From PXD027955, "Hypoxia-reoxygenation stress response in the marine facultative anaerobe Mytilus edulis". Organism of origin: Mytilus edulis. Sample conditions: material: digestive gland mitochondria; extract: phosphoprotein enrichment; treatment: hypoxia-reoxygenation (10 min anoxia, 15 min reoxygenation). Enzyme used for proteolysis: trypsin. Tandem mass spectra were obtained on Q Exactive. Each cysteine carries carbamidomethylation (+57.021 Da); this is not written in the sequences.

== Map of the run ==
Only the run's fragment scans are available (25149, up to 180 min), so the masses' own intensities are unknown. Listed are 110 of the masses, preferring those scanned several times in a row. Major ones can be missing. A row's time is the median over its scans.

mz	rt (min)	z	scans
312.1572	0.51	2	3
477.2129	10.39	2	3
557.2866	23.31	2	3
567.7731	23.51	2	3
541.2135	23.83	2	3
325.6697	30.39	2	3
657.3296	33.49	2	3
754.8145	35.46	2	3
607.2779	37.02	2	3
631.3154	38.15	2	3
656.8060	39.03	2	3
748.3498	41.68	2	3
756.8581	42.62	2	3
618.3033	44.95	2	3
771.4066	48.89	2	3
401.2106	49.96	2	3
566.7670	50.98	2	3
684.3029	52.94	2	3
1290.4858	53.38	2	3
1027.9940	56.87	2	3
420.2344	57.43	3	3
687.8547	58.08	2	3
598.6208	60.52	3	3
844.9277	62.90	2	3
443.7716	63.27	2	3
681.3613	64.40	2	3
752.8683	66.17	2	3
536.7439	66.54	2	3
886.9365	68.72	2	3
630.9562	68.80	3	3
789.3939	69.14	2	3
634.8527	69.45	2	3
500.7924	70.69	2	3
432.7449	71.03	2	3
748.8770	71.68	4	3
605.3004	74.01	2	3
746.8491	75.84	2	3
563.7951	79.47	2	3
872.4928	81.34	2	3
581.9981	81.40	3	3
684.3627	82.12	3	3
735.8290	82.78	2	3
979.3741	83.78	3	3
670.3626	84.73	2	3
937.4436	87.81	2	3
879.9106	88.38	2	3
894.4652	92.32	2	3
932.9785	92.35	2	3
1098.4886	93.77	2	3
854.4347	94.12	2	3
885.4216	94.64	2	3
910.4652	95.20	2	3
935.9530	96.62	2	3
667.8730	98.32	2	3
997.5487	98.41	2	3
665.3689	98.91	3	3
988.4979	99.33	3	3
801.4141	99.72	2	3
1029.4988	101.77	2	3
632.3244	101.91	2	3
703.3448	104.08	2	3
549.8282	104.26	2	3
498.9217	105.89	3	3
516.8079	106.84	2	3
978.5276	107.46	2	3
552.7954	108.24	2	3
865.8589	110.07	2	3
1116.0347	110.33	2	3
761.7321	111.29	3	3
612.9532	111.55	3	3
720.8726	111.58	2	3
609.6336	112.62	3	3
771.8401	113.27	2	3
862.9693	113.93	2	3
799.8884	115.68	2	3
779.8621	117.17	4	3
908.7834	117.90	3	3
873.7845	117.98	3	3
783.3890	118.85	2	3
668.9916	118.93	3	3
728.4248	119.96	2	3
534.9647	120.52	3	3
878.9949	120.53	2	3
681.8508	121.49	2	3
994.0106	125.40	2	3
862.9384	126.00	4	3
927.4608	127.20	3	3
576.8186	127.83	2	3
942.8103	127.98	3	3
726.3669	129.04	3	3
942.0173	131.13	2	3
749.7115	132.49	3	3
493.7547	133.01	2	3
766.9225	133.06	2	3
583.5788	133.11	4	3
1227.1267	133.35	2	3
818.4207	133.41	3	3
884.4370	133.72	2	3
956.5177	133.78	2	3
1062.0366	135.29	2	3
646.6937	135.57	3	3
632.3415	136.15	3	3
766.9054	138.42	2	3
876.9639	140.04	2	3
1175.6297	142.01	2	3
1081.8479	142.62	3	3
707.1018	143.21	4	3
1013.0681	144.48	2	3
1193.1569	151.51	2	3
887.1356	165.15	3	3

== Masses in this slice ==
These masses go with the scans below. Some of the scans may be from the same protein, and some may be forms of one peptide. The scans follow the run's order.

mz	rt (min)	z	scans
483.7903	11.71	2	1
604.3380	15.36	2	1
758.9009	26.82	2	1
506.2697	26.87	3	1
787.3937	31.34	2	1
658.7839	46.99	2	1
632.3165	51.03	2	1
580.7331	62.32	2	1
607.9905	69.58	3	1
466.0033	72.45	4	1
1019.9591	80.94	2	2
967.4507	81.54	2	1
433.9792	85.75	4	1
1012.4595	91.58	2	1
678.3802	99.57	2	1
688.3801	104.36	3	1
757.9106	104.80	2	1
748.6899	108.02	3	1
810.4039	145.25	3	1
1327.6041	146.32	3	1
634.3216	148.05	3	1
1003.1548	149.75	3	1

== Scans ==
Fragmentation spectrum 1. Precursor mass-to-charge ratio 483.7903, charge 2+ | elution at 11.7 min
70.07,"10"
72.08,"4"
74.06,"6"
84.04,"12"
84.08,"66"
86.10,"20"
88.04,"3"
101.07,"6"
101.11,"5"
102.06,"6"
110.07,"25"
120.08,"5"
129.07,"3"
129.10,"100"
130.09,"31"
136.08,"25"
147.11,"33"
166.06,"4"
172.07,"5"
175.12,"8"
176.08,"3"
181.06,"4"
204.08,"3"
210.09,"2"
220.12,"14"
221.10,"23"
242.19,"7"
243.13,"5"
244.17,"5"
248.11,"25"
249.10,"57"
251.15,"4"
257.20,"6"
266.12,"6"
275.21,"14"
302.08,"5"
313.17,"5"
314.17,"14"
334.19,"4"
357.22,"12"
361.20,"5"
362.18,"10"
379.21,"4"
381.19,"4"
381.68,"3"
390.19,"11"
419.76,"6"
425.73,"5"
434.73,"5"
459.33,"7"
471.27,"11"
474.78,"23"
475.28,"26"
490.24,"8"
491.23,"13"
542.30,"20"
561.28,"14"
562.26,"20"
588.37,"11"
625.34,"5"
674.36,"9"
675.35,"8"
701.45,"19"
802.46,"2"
Leading candidate: QHIEALKK
Certainty: very high, 99%
Runners-up: none close
Protein: MICOS complex subunit MIC60 (MEDL_49631, A0A8S3TUH2)
Peak identities: 84.04 (immonium E-H2O); 84.08 (immonium K-NH3); 86.10 (immonium L/I); 101.07 (a1); 101.11 (immonium K); 102.06 (immonium E); 110.07 (immonium H); 129.10 (y1-H2O); 130.09 (y1-NH3); 147.11 (y1); 242.19 (int LK); 243.13 (int IE); 248.11 (b2-H2O); 249.10 (b2-NH3); 251.15 (int HI); 257.20 (y2-H2O); 266.12 (b2); 275.21 (y2); 314.17 (int IEA); 361.20 (b3-H2O); 362.18 (b3-NH3); 379.21 (b3); 419.76 (y7++); 459.33 (y4); 474.78 (precursor-H2O++); 475.28 (precursor-NH3++); 490.24 (b4-H2O); 491.23 (b4-NH3); 561.28 (b5-H2O); 562.26 (b5-NH3); 588.37 (y5); 674.36 (b6-H2O); 675.35 (b6-NH3); 701.45 (y6); 802.46 (b7-H2O)

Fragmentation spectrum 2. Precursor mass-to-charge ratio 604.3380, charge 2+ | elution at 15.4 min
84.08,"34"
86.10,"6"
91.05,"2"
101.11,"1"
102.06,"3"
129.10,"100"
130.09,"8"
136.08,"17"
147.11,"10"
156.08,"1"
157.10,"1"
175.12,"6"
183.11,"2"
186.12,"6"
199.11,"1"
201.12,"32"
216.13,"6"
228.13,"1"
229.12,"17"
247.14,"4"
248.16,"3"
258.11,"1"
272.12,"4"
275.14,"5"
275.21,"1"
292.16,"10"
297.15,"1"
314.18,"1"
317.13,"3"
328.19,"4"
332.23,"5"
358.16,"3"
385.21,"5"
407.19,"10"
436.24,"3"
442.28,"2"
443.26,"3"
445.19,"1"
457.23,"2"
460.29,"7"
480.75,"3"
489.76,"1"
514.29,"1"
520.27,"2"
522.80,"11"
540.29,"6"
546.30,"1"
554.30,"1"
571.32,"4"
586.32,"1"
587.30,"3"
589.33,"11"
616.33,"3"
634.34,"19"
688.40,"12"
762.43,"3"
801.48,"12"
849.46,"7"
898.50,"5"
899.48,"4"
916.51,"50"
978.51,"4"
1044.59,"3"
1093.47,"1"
Leading candidate: YKDLVEQGKK
Certainty: very high, 99%
Runners-up: none close
Protein: MICOS complex subunit MIC60 (MEDL_49631, A0A8S3TUH2)
Peak identities: 84.08 (immonium K-NH3); 86.10 (immonium L/I); 101.11 (immonium K); 102.06 (immonium E); 129.10 (y1-H2O); 130.09 (y1-NH3); 136.08 (immonium Y); 147.11 (y1); 275.14 (b2-NH3); 275.21 (y2); 292.16 (b2); 314.18 (int QGK); 328.19 (int DLV); 332.23 (y3); 407.19 (b3); 442.28 (y4-H2O); 443.26 (y4-NH3); 457.23 (int DLVE); 460.29 (y4); 514.29 (y9-NH3++); 520.27 (b4); 522.80 (y9++); 571.32 (y5-H2O); 589.33 (y5); 688.40 (y6); 801.48 (y7); 898.50 (y8-H2O); 899.48 (y8-NH3); 916.51 (y8); 1044.59 (y9)

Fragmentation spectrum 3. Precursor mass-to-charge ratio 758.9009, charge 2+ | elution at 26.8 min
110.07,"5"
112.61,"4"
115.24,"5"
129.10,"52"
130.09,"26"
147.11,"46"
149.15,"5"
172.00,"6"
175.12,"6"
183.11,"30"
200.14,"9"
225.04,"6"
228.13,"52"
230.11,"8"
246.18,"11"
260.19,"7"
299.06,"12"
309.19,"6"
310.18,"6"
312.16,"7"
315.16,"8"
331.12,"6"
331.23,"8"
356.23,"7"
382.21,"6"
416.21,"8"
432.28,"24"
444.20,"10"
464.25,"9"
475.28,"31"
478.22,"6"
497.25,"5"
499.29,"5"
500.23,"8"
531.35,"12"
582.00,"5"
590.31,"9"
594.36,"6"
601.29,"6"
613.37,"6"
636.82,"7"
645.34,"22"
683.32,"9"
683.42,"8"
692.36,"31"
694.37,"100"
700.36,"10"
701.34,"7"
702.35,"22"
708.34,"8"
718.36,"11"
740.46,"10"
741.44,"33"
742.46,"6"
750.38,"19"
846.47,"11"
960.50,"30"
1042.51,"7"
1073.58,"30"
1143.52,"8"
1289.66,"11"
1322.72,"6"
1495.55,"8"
Leading candidate: LNSELNKQDTQVK
Certainty: very high, 99%
Runners-up: none close
Protein: MICOS complex subunit MIC60 (MEDL_49631, A0A8S3TUH2)
Peak identities: 129.10 (y1-H2O); 130.09 (y1-NH3); 147.11 (y1); 200.14 (a2); 228.13 (b2); 230.11 (int TQ); 246.18 (y2); 315.16 (b3); 331.12 (int NSE); 356.23 (y3-H2O); 416.21 (a4); 444.20 (b4); 464.25 (b8++); 475.28 (y4); 590.31 (y5); 636.82 (y11-NH3++); 645.34 (y11++); 700.36 (y6-H2O); 701.34 (y6-NH3); 702.35 (y12++); 718.36 (y6); 750.38 (precursor-NH3++); 846.47 (y7); 960.50 (y8); 1042.51 (b9); 1073.58 (y9); 1289.66 (y11)

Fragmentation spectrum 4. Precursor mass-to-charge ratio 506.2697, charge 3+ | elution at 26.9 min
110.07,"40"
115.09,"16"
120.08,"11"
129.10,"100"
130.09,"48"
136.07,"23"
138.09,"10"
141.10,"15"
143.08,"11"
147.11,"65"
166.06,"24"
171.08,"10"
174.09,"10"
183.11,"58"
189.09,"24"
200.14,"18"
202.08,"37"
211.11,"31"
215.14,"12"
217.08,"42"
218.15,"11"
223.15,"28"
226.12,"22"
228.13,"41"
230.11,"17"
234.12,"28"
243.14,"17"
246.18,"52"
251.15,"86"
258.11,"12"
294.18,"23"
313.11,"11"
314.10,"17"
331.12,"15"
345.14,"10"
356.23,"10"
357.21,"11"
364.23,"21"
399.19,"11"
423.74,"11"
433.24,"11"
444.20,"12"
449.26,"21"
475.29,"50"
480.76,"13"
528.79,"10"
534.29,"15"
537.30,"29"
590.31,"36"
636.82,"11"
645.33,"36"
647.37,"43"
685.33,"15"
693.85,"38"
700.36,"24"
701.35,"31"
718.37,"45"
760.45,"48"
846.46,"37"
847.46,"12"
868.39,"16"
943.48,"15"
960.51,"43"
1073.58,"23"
The same neutral mass as scan 3, at another charge and at about the same time. The peaks in common include scan 3's y2, y4, y5, y6, y7, y8, y9 and y11++.
Leading candidate: LNSELNKQDTQVK
Certainty: very high, 99%
Runners-up: none close
Protein: MICOS complex subunit MIC60 (MEDL_49631, A0A8S3TUH2)
Peak identities: 129.10 (y1-H2O); 130.09 (y1-NH3); 147.11 (y1); 174.09 (int NS-CO); 189.09 (int SE-CO); 200.14 (a2); 202.08 (int NS); 211.11 (b2-NH3); 217.08 (int SE); 228.13 (b2); 230.11 (int TQ); 243.14 (int NK); 246.18 (y2); 313.11 (int NSE-H2O); 331.12 (int NSE); 345.14 (int QDT); 356.23 (y3-H2O); 357.21 (y3-NH3); 423.74 (y7++); 444.20 (b4); 475.29 (y4); 480.76 (y8++); 528.79 (y9-NH3++); 537.30 (y9++); 590.31 (y5); 636.82 (y11-NH3++); 645.33 (y11++); 693.85 (y12-NH3++); 700.36 (y6-H2O); 701.35 (y6-NH3); 718.37 (y6); 846.46 (y7); 943.48 (y8-NH3); 960.51 (y8); 1073.58 (y9)

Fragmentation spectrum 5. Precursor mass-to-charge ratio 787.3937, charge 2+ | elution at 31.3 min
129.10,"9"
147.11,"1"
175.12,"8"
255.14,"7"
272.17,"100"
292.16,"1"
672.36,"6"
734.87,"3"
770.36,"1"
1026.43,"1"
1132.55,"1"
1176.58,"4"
Leading candidate: KKDTTEEHFWPR
Certainty: low, 60%
Runners-up: none close
Protein: PTGES3 (MEDL_63643, A0A8S3VAR7), if the peptide is right
Peak identities: 175.12 (y1); 255.14 (y2-NH3); 272.17 (y2)

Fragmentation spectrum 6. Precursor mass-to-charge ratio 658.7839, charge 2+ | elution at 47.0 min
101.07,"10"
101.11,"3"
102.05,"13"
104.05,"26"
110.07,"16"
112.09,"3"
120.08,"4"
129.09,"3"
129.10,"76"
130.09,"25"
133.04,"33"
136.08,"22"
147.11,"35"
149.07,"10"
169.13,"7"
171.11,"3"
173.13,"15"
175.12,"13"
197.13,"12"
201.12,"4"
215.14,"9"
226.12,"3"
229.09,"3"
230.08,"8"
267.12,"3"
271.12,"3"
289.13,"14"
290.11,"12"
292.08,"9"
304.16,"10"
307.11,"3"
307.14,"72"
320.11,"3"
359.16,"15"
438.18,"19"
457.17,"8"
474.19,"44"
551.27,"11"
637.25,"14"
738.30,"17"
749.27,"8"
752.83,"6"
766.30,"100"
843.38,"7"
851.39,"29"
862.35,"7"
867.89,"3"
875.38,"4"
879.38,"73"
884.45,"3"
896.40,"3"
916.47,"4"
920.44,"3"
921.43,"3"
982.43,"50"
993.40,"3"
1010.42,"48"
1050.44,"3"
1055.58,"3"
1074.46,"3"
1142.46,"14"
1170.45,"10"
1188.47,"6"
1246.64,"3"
Leading candidate: RSDDYELMCK
Certainty: very high, 99%
Runners-up: none close
Protein: MFI2 (MEDL_31881, A0A8S3SAT8)
Peak identities: 101.11 (immonium K); 102.05 (immonium E); 104.05 (immonium M); 112.09 (immonium R-NH3); 129.10 (y1-H2O); 130.09 (y1-NH3); 133.04 (immonium C(cam)); 136.08 (immonium Y); 147.11 (y1); 289.13 (y2-H2O); 290.11 (y2-NH3); 292.08 (int MC); 307.14 (y2); 359.16 (b3); 438.18 (y3); 457.17 (b4-NH3); 474.19 (b4); 551.27 (y4); 637.25 (b5); 738.30 (a6); 749.27 (b6-NH3); 766.30 (b6); 843.38 (y6); 851.39 (a7); 862.35 (b7-NH3); 879.38 (b7); 982.43 (a8); 993.40 (b8-NH3); 1010.42 (b8); 1142.46 (a9); 1170.45 (b9)

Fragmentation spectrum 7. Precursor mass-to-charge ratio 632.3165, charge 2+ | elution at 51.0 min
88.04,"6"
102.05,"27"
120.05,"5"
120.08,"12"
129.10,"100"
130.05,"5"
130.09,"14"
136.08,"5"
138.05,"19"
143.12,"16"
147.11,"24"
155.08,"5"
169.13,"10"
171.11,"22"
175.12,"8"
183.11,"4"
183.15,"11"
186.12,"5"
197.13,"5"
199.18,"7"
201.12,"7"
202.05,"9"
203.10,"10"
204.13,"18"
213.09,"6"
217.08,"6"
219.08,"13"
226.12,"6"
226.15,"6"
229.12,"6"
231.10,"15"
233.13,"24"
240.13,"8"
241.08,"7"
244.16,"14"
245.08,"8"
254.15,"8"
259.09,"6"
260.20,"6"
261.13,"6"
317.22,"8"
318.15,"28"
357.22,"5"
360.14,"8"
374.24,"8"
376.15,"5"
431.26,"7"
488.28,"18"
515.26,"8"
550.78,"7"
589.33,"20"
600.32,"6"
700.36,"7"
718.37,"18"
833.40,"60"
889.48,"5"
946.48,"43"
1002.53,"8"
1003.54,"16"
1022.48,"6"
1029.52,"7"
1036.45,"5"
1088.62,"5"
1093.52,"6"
Leading candidate: VAM(+15.99)IDETGGGLGK
Certainty: very high, 99%
Runners-up: none close
Protein: MICOS complex subunit MIC60 (MEDL_49631, A0A8S3TUH2)
Peak identities: 88.04 (immonium D); 102.05 (immonium E); 129.10 (y1-H2O); 130.09 (y1-NH3); 143.12 (a2); 147.11 (y1); 171.11 (b2); 186.12 (y2-H2O); 204.13 (y2); 254.15 (b3-CH4SO); 317.22 (y3); 318.15 (b3); 357.22 (y4-NH3); 374.24 (y4); 376.15 (int M(+15.99)ID); 431.26 (y5); 488.28 (y6); 589.33 (y7); 600.32 (precursor-CH4SO++); 700.36 (y8-H2O); 718.37 (y8); 833.40 (y9); 946.48 (y10); 1029.52 (y11-CH4SO); 1093.52 (y11)

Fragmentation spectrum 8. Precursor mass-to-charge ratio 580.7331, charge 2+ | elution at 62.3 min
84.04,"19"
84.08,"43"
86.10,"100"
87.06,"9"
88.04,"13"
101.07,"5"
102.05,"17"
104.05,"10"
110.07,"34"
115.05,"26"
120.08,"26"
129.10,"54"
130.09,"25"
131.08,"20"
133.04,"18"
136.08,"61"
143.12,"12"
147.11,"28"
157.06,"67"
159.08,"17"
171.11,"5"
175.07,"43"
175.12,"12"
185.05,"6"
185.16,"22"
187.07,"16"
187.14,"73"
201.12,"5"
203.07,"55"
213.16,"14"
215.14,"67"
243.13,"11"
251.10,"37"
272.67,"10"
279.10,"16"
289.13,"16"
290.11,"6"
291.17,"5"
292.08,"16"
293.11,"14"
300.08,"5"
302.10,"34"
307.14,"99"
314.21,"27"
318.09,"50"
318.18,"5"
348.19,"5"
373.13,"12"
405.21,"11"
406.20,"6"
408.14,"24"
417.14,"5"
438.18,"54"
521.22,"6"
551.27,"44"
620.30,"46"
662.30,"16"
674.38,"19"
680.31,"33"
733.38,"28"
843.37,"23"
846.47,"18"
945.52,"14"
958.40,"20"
Against scan 6, this peptide measures about 156.10 Da lighter. The peaks in common include scan 6's y1, y2, y3, y4 and y6. Moved by the same mass: that scan's b3 to 203.07 (b2 here), b4 to 318.09 (b3 here).
Leading candidate: SDDYELMCK
Certainty: very high, 99%
Runners-up: none close
Protein: MFI2 (MEDL_31881, A0A8S3SAT8)
Peak identities: 84.04 (immonium E-H2O); 84.08 (immonium K-NH3); 86.10 (immonium L/I); 88.04 (immonium D); 102.05 (immonium E); 104.05 (immonium M); 129.10 (y1-H2O); 130.09 (y1-NH3); 133.04 (immonium C(cam)); 136.08 (immonium Y); 147.11 (y1); 175.07 (a2); 185.05 (b2-H2O); 203.07 (b2); 215.14 (int EL-CO); 243.13 (int EL); 251.10 (int DY-CO); 279.10 (int DY); 289.13 (y2-H2O); 290.11 (y2-NH3); 292.08 (int MC); 293.11 (int YE); 300.08 (b3-H2O); 307.14 (y2); 318.09 (b3); 408.14 (int DYE); 438.18 (y3); 521.22 (int DYEL); 551.27 (y4); 662.30 (y5-H2O); 680.31 (y5); 843.37 (y6); 958.40 (y7)

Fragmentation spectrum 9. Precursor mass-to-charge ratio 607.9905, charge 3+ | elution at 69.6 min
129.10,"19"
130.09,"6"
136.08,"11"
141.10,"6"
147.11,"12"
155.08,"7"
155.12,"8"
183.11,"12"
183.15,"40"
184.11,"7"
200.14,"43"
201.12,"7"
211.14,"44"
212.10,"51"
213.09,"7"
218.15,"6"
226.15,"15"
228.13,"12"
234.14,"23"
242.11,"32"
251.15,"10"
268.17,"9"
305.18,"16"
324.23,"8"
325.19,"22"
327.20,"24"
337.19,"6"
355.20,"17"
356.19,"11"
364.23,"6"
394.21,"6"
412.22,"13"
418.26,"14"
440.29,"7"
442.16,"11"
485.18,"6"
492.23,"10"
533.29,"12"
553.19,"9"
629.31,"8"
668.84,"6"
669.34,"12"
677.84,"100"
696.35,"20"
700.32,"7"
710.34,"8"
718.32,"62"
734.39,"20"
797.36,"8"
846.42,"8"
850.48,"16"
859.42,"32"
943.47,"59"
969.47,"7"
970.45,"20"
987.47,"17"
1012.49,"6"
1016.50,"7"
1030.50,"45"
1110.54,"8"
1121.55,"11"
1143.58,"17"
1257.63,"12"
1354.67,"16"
Leading candidate: SGPLIPNISPKPEEESK
Certainty: very high, 99%
Runners-up: none close
Protein: MICOS complex subunit MIC60 (MEDL_49631, A0A8S3TUH2)
Peak identities: 129.10 (y1-H2O); 130.09 (y1-NH3); 147.11 (y1); 155.08 (int GP); 183.11 (int IS-H2O); 183.15 (int PL-CO); 184.11 (int PN-CO); 200.14 (int NI-CO); 201.12 (int IS); 211.14 (int PL); 212.10 (int PN); 226.15 (int PK); 228.13 (int NI); 234.14 (y2); 242.11 (b3); 268.17 (int GPL); 324.23 (int PLI); 325.19 (int IPN); 327.20 (a4); 337.19 (b4-H2O); 355.20 (b4); 412.22 (int PNIS); 492.23 (y4); 629.31 (y11++); 668.84 (y12-H2O++); 677.84 (y12++); 700.32 (y6-H2O); 710.34 (int PKPEEE); 718.32 (y6); 734.39 (y13++); 846.42 (y7); 943.47 (y8); 1012.49 (y9-H2O); 1030.50 (y9); 1143.58 (y10); 1257.63 (y11); 1354.67 (y12)

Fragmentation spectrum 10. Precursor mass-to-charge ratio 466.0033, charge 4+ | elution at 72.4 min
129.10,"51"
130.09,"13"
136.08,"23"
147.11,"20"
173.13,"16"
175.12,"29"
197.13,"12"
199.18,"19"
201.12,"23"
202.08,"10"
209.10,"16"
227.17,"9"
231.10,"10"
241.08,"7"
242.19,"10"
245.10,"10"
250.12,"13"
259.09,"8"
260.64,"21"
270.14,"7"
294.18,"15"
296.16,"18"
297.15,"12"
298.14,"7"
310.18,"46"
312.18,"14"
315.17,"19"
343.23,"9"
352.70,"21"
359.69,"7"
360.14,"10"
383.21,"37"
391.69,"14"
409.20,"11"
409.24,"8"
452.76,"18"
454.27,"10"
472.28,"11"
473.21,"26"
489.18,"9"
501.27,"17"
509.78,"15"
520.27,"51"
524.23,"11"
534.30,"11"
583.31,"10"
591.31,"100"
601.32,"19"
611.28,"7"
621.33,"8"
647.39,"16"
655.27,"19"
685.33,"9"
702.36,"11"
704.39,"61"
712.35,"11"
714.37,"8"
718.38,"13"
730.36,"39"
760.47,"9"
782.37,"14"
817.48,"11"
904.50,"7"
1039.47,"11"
Leading candidate: KLTEEELNSLIAHAHR
Certainty: very high, 99%
Runners-up: none close
Protein: MICOS complex subunit MIC60 (MEDL_49631, A0A8S3TUH2)
Peak identities: 173.13 (int SL-CO); 175.12 (y1); 199.18 (int LI-CO); 201.12 (int SL); 202.08 (int NS); 209.10 (int AH); 227.17 (int LI); 231.10 (int TE); 241.08 (int EE-H2O); 242.19 (b2); 259.09 (int EE); 260.64 (y4++); 296.16 (y5++); 297.15 (int LNS-H2O); 312.18 (y2); 315.17 (int LNS); 343.23 (b3); 352.70 (y6++); 360.14 (int TEE); 383.21 (y3); 409.24 (y7++); 452.76 (y8++); 454.27 (b4-H2O); 489.18 (int TEEE); 501.27 (y9-NH3++); 509.78 (y9++); 520.27 (y4); 583.31 (b5-H2O); 591.31 (y5); 601.32 (b5); 702.36 (a6); 704.39 (y6); 712.35 (b6-H2O); 730.36 (b6); 817.48 (y7); 904.50 (y8)

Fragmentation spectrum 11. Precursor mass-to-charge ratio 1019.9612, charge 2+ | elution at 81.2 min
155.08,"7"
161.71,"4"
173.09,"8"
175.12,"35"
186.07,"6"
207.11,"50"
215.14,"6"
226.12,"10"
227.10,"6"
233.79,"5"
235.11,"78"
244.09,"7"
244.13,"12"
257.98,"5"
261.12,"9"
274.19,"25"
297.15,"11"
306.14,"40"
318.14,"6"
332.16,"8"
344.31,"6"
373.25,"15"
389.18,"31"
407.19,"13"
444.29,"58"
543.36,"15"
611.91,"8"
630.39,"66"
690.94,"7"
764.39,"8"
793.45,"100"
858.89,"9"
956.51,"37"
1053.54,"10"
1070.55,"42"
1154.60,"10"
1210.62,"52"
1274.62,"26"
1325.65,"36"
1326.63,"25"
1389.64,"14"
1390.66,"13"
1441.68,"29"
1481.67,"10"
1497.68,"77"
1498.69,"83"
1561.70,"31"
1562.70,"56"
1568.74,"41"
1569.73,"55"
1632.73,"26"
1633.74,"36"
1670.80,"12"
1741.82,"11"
Leading candidate: YAATAGDDGM(+15.99)NYYSVAVVR
Certainty: very high, 99%
Runners-up: none close
Protein: MFI2 (MEDL_31881, A0A8S3SAT8)
Peak identities: 155.08 (int AT-H2O); 173.09 (int AT); 175.12 (y1); 207.11 (a2); 226.12 (int AAT-H2O); 235.11 (b2); 244.09 (int AGD); 244.13 (int AAT); 274.19 (y2); 306.14 (b3); 373.25 (y3); 389.18 (b4-H2O); 407.19 (b4); 444.29 (y4); 543.36 (y5); 630.39 (y6); 793.45 (y7); 956.51 (y8); 1053.54 (y9-NH3); 1070.55 (y9); 1210.62 (y11-CH4SO); 1274.62 (y11); 1389.64 (y12); 1497.68 (y14-CH4SO); 1498.69 (y14-CH4SO isotope); 1561.70 (y14); 1562.70 (y14 isotope); 1632.73 (y15); 1633.74 (y15 isotope)

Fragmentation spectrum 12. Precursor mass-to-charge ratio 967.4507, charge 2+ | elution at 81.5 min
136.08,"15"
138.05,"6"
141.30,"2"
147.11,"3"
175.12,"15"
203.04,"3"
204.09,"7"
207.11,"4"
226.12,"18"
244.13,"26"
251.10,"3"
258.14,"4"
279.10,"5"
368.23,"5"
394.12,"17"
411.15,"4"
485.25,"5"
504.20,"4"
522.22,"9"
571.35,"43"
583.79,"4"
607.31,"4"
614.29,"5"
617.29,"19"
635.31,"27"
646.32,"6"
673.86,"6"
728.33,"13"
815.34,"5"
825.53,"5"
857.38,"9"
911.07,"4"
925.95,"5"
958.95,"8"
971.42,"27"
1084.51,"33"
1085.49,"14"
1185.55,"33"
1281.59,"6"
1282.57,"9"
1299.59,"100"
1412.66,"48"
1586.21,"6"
Leading candidate: YDDKINTLNENEYFR
Certainty: very high, 99%
Runners-up: none close
Protein: E3 ubiquitin-protein ligase CBL (MEDL_9539, A0A8S3QIL2)
Peak identities: 136.08 (immonium Y); 175.12 (y1); 244.13 (int DK); 251.10 (a2); 279.10 (b2); 394.12 (b3); 485.25 (y3); 522.22 (b4); 607.31 (a5); 614.29 (y4); 617.29 (b5-H2O); 635.31 (b5); 728.33 (y5); 857.38 (y6); 971.42 (y7); 1084.51 (y8); 1185.55 (y9); 1281.59 (y10-H2O); 1282.57 (y10-NH3); 1299.59 (y10); 1412.66 (y11)

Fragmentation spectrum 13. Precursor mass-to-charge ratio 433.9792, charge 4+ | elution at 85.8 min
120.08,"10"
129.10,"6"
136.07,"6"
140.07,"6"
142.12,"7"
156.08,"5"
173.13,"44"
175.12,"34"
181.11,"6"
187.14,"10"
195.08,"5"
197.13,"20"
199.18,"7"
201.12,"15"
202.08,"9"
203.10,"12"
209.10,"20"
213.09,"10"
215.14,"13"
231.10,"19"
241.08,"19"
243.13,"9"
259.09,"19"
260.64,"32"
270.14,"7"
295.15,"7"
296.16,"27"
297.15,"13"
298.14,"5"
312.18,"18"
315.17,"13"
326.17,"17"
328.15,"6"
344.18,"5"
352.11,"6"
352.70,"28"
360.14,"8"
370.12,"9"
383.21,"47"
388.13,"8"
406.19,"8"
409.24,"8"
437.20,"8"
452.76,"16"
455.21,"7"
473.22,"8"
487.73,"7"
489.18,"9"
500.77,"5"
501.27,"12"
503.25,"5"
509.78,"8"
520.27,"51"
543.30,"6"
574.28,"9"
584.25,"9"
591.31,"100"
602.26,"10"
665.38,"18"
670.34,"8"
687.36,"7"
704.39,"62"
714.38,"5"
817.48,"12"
Relative to scan 10, the neutral mass is about 128.10 Da lighter. Shared peaks include scan 10's y5, y5++, y6, y6++, y7, y7++, y8++ and y9++. Moved by the same mass: scan 10's b3 to 215.14 (b2 here), b5 to 473.22 (b4 here), b6 to 602.26 (b5 here).
Leading candidate: LTEEELNSLIAHAHR
Certainty: very high, 99%
Runners-up: none close
Protein: MICOS complex subunit MIC60 (MEDL_49631, A0A8S3TUH2)
Peak identities: 173.13 (int SL-CO); 175.12 (y1); 181.11 (int AH-CO); 187.14 (a2); 197.13 (b2-H2O); 201.12 (int SL); 202.08 (int NS); 203.10 (int TE-CO); 209.10 (int AH); 213.09 (int TE-H2O); 215.14 (b2); 231.10 (int TE); 241.08 (int EE-H2O); 243.13 (int EL); 259.09 (int EE); 260.64 (y4++); 295.15 (y2-NH3); 296.16 (y5++); 297.15 (int LNS-H2O); 312.18 (y2); 315.17 (int LNS); 326.17 (b3-H2O); 344.18 (b3); 352.70 (y6++); 360.14 (int TEE); 383.21 (y3); 409.24 (y7++); 452.76 (y8++); 455.21 (b4-H2O); 473.22 (b4); 489.18 (int TEEE); 500.77 (y9-H2O++); 501.27 (y9-NH3++); 503.25 (y4-NH3); 509.78 (y9++); 520.27 (y4); 574.28 (y5-NH3); 584.25 (b5-H2O); 591.31 (y5); 602.26 (b5); 704.39 (y6); 817.48 (y7)

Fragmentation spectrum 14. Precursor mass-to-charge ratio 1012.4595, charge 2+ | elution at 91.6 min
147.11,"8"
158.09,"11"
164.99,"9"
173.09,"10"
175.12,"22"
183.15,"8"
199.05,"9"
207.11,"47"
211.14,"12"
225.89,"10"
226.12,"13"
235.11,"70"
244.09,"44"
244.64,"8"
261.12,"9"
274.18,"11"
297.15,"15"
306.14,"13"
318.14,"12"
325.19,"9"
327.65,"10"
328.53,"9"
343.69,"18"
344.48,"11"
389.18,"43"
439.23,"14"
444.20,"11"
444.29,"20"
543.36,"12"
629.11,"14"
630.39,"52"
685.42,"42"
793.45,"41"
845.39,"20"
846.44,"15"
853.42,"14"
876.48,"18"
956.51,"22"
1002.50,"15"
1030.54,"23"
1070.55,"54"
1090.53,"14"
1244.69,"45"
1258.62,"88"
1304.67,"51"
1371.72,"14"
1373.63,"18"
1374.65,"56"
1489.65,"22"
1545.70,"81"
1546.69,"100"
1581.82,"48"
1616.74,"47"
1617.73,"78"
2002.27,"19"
Leading candidate: YAATAGDDGMNYYSVAVVR as its M+1 isotope
Certainty: low, 60%
Runners-up: none close
Protein: MFI2 (MEDL_31881, A0A8S3SAT8), if the peptide is right
Peak identities: 158.09 (y1-NH3); 173.09 (int AT); 175.12 (y1); 207.11 (a2); 235.11 (b2); 244.09 (int AGD); 274.18 (y2); 306.14 (b3); 389.18 (b4-H2O); 444.29 (y4); 543.36 (y5); 630.39 (y6); 793.45 (y7); 956.51 (y8); 1070.55 (y9); 1258.62 (y11); 1373.63 (y12); 1545.70 (y14); 1616.74 (y15); 1617.73 (y15 isotope)

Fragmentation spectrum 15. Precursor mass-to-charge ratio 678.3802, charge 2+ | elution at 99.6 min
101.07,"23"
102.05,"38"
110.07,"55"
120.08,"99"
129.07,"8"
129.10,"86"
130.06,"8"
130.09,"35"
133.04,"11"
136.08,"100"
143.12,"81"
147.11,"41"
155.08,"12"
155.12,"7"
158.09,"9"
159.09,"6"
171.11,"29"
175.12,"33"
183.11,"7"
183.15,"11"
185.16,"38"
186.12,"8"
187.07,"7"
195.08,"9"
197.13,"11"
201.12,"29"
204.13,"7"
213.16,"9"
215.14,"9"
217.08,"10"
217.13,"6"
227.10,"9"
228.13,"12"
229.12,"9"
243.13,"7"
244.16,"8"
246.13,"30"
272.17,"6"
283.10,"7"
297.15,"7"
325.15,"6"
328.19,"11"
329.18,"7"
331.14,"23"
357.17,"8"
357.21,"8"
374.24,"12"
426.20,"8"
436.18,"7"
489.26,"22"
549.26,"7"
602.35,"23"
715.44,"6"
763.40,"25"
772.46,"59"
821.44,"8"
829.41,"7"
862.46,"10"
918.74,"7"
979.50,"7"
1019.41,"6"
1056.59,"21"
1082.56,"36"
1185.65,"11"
Leading candidate: GIEGNLGLLDQVK
Certainty: very high, 99%
Runners-up: none close
Protein: NLGN (MEDL_23496, A0A8S3RRM5)
Peak identities: 101.07 (immonium Q); 102.05 (immonium E); 129.10 (y1-H2O); 130.09 (y1-NH3); 143.12 (a2); 147.11 (y1); 171.11 (b2); 357.17 (b4); 357.21 (y3-NH3); 374.24 (y3); 489.26 (y4); 602.35 (y5); 715.44 (y6); 772.46 (y7); 1056.59 (y10); 1185.65 (y11)

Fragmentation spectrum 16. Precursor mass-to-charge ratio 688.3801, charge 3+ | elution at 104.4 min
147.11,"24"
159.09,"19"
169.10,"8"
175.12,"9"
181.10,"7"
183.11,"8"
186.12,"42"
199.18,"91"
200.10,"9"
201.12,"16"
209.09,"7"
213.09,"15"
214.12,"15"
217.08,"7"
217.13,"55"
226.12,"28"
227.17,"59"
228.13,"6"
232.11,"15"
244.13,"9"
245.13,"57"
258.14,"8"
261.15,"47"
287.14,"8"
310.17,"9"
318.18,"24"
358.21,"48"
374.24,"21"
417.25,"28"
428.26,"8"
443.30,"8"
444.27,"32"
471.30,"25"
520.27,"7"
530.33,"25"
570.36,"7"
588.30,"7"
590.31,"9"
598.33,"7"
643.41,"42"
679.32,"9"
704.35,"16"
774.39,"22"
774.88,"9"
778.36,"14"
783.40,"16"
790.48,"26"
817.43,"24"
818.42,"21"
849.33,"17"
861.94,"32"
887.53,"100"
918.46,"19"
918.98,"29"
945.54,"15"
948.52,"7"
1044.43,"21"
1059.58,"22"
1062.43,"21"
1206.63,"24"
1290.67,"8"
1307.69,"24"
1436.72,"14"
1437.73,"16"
Leading candidate: ILISAQETFNKLNSELNK as its M+1 isotope
Certainty: very high, 99%
Runners-up: none close
Protein: MICOS complex subunit MIC60 (MEDL_49631, A0A8S3TUH2)
Peak identities: 147.11 (y1); 199.18 (a2); 227.17 (b2); 244.13 (y2-NH3); 261.15 (y2); 287.14 (int SAQ); 374.24 (y3); 590.31 (y5); 704.35 (y6); 774.39 (y13-NH3++); 817.43 (y7); 818.42 (y14++); 861.94 (y15++); 918.46 (y16++); 945.54 (y8); 1059.58 (y9); 1206.63 (y10); 1290.67 (y11-NH3); 1307.69 (y11); 1436.72 (y12); 1437.73 (y12 isotope)

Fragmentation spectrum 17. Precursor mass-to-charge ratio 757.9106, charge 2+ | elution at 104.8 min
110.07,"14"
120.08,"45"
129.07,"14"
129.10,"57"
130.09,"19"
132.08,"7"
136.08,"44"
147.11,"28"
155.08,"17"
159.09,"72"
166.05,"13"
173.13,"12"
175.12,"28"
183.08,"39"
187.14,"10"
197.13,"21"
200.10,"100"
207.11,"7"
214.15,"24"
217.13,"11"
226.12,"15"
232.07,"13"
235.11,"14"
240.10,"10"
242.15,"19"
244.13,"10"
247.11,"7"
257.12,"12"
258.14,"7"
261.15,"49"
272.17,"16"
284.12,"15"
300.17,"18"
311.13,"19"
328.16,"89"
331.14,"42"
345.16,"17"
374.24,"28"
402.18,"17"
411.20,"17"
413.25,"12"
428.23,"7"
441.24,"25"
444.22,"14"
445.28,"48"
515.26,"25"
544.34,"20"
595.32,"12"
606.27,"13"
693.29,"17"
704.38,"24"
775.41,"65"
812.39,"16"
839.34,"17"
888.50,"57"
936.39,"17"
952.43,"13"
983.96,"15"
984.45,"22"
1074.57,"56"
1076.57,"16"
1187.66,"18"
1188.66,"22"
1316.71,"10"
Leading candidate: AQQLWLACVALNK
Certainty: very high, 99%
Runners-up: none close
Protein: MICOS complex subunit MIC60 (MEDL_49631, A0A8S3TUH2)
Peak identities: 129.10 (y1-H2O); 130.09 (y1-NH3); 147.11 (y1); 159.09 (immonium W); 183.08 (b2-NH3); 200.10 (b2); 214.15 (int QL-CO); 232.07 (int AC); 242.15 (int QL); 244.13 (y2-NH3); 257.12 (int QQ); 261.15 (y2); 300.17 (a3); 311.13 (b3-NH3); 328.16 (b3); 331.14 (int ACV); 345.16 (int LAC); 374.24 (y3); 402.18 (int ACVA); 413.25 (a4); 428.23 (int QLW); 441.24 (b4); 444.22 (int LACV); 445.28 (y4); 544.34 (y5); 704.38 (y6); 775.41 (y7); 888.50 (y8); 1074.57 (y9); 1187.66 (y10); 1188.66 (y10 isotope)

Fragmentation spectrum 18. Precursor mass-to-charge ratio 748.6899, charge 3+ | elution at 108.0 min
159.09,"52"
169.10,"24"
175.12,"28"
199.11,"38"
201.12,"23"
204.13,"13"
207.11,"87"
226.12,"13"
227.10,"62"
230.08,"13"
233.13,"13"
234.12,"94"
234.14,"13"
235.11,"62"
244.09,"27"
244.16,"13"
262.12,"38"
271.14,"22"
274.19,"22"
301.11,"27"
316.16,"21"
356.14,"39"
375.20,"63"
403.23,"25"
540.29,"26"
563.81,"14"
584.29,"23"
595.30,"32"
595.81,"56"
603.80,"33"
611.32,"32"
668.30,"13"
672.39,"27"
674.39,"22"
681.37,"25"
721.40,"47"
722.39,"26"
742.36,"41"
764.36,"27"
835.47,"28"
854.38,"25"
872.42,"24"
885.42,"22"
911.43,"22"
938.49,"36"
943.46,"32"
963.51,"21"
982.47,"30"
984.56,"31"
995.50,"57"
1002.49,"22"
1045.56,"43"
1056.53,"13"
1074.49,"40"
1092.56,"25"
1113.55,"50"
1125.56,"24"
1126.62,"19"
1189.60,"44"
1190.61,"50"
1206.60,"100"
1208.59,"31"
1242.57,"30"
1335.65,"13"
Leading candidate: NFLVDFGDEPNGPVMAHEVR as its M+1 isotope
Certainty: high, 90%
Runners-up: none close
Protein: SELENBP1 (MEDL_16819, A0A8S3R0G6)
Peak identities: 175.12 (y1); 234.12 (a2); 262.12 (b2); 274.19 (y2); 375.20 (b3); 403.23 (y3); 540.29 (y4); 603.80 (y11++); 611.32 (y5); 742.36 (y6); 938.49 (y8); 982.47 (y18-H2O++); 995.50 (y9); 1206.60 (y11); 1335.65 (y12)

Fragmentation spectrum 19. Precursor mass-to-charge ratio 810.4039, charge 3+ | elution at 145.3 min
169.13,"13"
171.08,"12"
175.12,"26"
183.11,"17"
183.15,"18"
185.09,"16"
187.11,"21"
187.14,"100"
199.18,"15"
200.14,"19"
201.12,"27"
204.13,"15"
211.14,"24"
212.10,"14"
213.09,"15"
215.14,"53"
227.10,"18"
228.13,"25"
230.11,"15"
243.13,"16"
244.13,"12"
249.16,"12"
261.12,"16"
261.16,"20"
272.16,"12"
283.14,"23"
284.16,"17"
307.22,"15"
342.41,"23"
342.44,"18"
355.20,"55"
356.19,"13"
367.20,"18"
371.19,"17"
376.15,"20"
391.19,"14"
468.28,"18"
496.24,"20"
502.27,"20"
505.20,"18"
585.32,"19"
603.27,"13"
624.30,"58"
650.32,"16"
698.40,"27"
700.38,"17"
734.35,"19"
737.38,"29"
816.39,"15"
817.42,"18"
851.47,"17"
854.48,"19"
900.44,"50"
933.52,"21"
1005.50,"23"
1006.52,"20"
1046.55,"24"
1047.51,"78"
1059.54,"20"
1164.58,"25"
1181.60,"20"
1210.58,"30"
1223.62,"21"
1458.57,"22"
Leading candidate: TLSAIYSQLGNAYFYLQEYGK
Certainty: very high, 99%
Runners-up: none close
Protein: GPSM2 (MEDL_8207, A0A8S3QCM1)
Peak identities: 187.11 (y2-NH3); 187.14 (a2); 204.13 (y2); 215.14 (b2); 272.16 (int LSA); 284.16 (b3-H2O); 355.20 (b4-H2O); 356.19 (int LGNA); 367.20 (y3); 371.19 (int LQE); 468.28 (b5-H2O); 496.24 (y4); 624.30 (y5); 737.38 (y6); 900.44 (y7); 1047.51 (y8); 1164.58 (y20++); 1210.58 (y9)

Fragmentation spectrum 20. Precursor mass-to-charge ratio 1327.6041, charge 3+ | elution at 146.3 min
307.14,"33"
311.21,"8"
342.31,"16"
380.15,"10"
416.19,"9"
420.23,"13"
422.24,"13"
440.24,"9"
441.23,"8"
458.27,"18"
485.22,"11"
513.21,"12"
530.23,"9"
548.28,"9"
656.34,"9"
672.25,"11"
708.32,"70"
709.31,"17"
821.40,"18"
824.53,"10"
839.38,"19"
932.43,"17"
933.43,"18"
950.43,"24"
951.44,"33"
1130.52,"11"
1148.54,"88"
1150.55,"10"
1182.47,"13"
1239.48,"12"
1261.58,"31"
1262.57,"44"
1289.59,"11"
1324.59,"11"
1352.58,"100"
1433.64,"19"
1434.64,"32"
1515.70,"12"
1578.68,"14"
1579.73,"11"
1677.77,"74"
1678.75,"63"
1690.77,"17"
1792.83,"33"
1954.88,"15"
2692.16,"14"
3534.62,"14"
Leading candidate: AVTDFFHNM(+15.99)CLPGALTSFYNPFGNNPTEICQLCK as its M+1 isotope
Certainty: high, 90%
Runners-up: none close
Protein: MFI2 (MEDL_31881, A0A8S3SAT8)
Peak identities: 307.14 (y2); 420.23 (y3); 441.23 (int PTEI); 530.23 (int PFGNN); 548.28 (y4); 708.32 (y5); 821.40 (y6); 839.38 (y14++); 932.43 (b8); 933.43 (y7-NH3); 950.43 (y7); 951.44 (y7 isotope); 1130.52 (y9-H2O); 1148.54 (y9); 1239.48 (b10); 1262.57 (y10); 1352.58 (b11); 1433.64 (y12); 1434.64 (y12 isotope); 1515.70 (b27++); 1677.77 (y14); 1690.77 (b15); 1954.88 (y16)

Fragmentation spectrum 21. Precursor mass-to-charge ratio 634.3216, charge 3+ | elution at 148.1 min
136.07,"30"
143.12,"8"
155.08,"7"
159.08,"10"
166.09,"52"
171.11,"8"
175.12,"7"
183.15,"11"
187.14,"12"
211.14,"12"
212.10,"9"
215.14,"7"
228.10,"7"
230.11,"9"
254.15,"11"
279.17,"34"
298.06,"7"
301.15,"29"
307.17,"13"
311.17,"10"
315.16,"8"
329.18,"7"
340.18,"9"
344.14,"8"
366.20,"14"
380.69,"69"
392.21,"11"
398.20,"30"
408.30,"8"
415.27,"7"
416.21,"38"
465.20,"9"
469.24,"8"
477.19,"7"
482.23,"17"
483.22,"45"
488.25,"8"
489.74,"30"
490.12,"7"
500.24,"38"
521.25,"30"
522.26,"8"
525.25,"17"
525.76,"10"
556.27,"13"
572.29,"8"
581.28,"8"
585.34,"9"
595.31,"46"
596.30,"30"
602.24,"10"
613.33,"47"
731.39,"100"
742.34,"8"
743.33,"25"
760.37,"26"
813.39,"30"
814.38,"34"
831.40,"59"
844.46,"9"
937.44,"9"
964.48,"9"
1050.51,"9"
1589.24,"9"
Leading candidate: QATQALM(+15.99)AFASASGLGTIF
Certainty: high, 90%
Runners-up: none close
Protein: MICOS complex subunit MIC60 (MEDL_49631, A0A8S3TUH2)
Peak identities: 143.12 (int GL-CO); 159.08 (int AS); 166.09 (y1); 171.11 (int GL); 187.14 (int TI-CO); 212.10 (int TQ-H2O); 215.14 (int TI); 230.11 (int TQ); 279.17 (y2); 301.15 (b3); 315.16 (int SGLG); 329.18 (int ASGL); 482.23 (b5-H2O); 483.22 (b5-NH3); 500.24 (b5); 595.31 (b6-H2O); 596.30 (b6-NH3); 613.33 (b6); 743.33 (b7-NH3); 760.37 (b7); 813.39 (b8-H2O); 814.38 (b8-NH3); 831.40 (b8)

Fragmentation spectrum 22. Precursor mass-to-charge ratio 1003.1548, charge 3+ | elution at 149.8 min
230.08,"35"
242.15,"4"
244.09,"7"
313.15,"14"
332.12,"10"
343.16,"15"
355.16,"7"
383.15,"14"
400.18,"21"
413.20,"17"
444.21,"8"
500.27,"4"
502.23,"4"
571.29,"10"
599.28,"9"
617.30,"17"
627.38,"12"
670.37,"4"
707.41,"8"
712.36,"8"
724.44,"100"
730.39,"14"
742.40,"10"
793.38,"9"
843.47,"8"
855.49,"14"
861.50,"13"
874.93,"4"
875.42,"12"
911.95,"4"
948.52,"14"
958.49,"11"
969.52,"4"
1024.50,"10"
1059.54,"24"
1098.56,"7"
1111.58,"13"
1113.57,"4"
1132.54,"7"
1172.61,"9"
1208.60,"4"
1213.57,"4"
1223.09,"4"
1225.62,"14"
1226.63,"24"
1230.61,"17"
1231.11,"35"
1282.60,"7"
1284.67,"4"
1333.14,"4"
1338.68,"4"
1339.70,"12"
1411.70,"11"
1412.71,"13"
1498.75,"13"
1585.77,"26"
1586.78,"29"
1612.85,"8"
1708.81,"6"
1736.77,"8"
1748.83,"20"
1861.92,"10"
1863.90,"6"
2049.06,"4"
Leading candidate: no peptide assigned

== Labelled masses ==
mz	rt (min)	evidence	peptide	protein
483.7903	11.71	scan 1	QHIEALKK	MICOS complex subunit MIC60 (A0A8S3TUH2)
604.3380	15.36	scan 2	YKDLVEQGKK	MICOS complex subunit MIC60 (A0A8S3TUH2)
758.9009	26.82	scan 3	LNSELNKQDTQVK	MICOS complex subunit MIC60 (A0A8S3TUH2)
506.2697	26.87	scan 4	LNSELNKQDTQVK	MICOS complex subunit MIC60 (A0A8S3TUH2)
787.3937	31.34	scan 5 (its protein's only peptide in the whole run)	KKDTTEEHFWPR (uncertain)	PTGES3 (A0A8S3VAR7), if the peptide is right (rests on one peptide)
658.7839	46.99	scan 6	RSDDYELMCK	MFI2 (A0A8S3SAT8)
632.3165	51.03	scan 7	VAM(+15.99)IDETGGGLGK	MICOS complex subunit MIC60 (A0A8S3TUH2)
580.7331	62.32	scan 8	SDDYELMCK	MFI2 (A0A8S3SAT8)
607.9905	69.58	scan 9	SGPLIPNISPKPEEESK	MICOS complex subunit MIC60 (A0A8S3TUH2)
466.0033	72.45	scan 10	KLTEEELNSLIAHAHR	MICOS complex subunit MIC60 (A0A8S3TUH2)
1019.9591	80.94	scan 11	YAATAGDDGM(+15.99)NYYSVAVVR	MFI2 (A0A8S3SAT8)
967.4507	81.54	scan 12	YDDKINTLNENEYFR	E3 ubiquitin-protein ligase CBL (A0A8S3QIL2)
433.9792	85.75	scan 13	LTEEELNSLIAHAHR	MICOS complex subunit MIC60 (A0A8S3TUH2)
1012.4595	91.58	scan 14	YAATAGDDGMNYYSVAVVR as its M+1 isotope (uncertain)	MFI2 (A0A8S3SAT8), if the peptide is right
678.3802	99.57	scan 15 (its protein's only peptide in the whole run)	GIEGNLGLLDQVK	NLGN (A0A8S3RRM5) (rests on one peptide)
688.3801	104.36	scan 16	ILISAQETFNKLNSELNK as its M+1 isotope	MICOS complex subunit MIC60 (A0A8S3TUH2)
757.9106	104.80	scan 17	AQQLWLACVALNK	MICOS complex subunit MIC60 (A0A8S3TUH2)
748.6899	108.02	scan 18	NFLVDFGDEPNGPVMAHEVR as its M+1 isotope	SELENBP1 (A0A8S3R0G6)
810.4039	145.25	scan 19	TLSAIYSQLGNAYFYLQEYGK	GPSM2 (A0A8S3QCM1)
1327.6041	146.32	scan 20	AVTDFFHNM(+15.99)CLPGALTSFYNPFGNNPTEICQLCK as its M+1 isotope	MFI2 (A0A8S3SAT8)
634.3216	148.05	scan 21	QATQALM(+15.99)AFASASGLGTIF	MICOS complex subunit MIC60 (A0A8S3TUH2)
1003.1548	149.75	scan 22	unknown	-

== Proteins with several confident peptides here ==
- Scans 1, 2, 3, 4, 7, 9, 10, 13, 16, 17 and 21: 10 peptides of MICOS complex subunit MIC60 (MEDL_49631, A0A8S3TUH2). These scans cover residues 102-118, 213-220, 284-307, 319-328, 350-365, 510-522, 594-606 and 686-704 of its 704 residues.
- Scans 6, 8, 11 and 20: 4 peptides of MFI2 (MEDL_31881, A0A8S3SAT8). These scans cover residues 9-27, 86-119 and 518-527 of its 627 residues. Scan 14 may belong here too.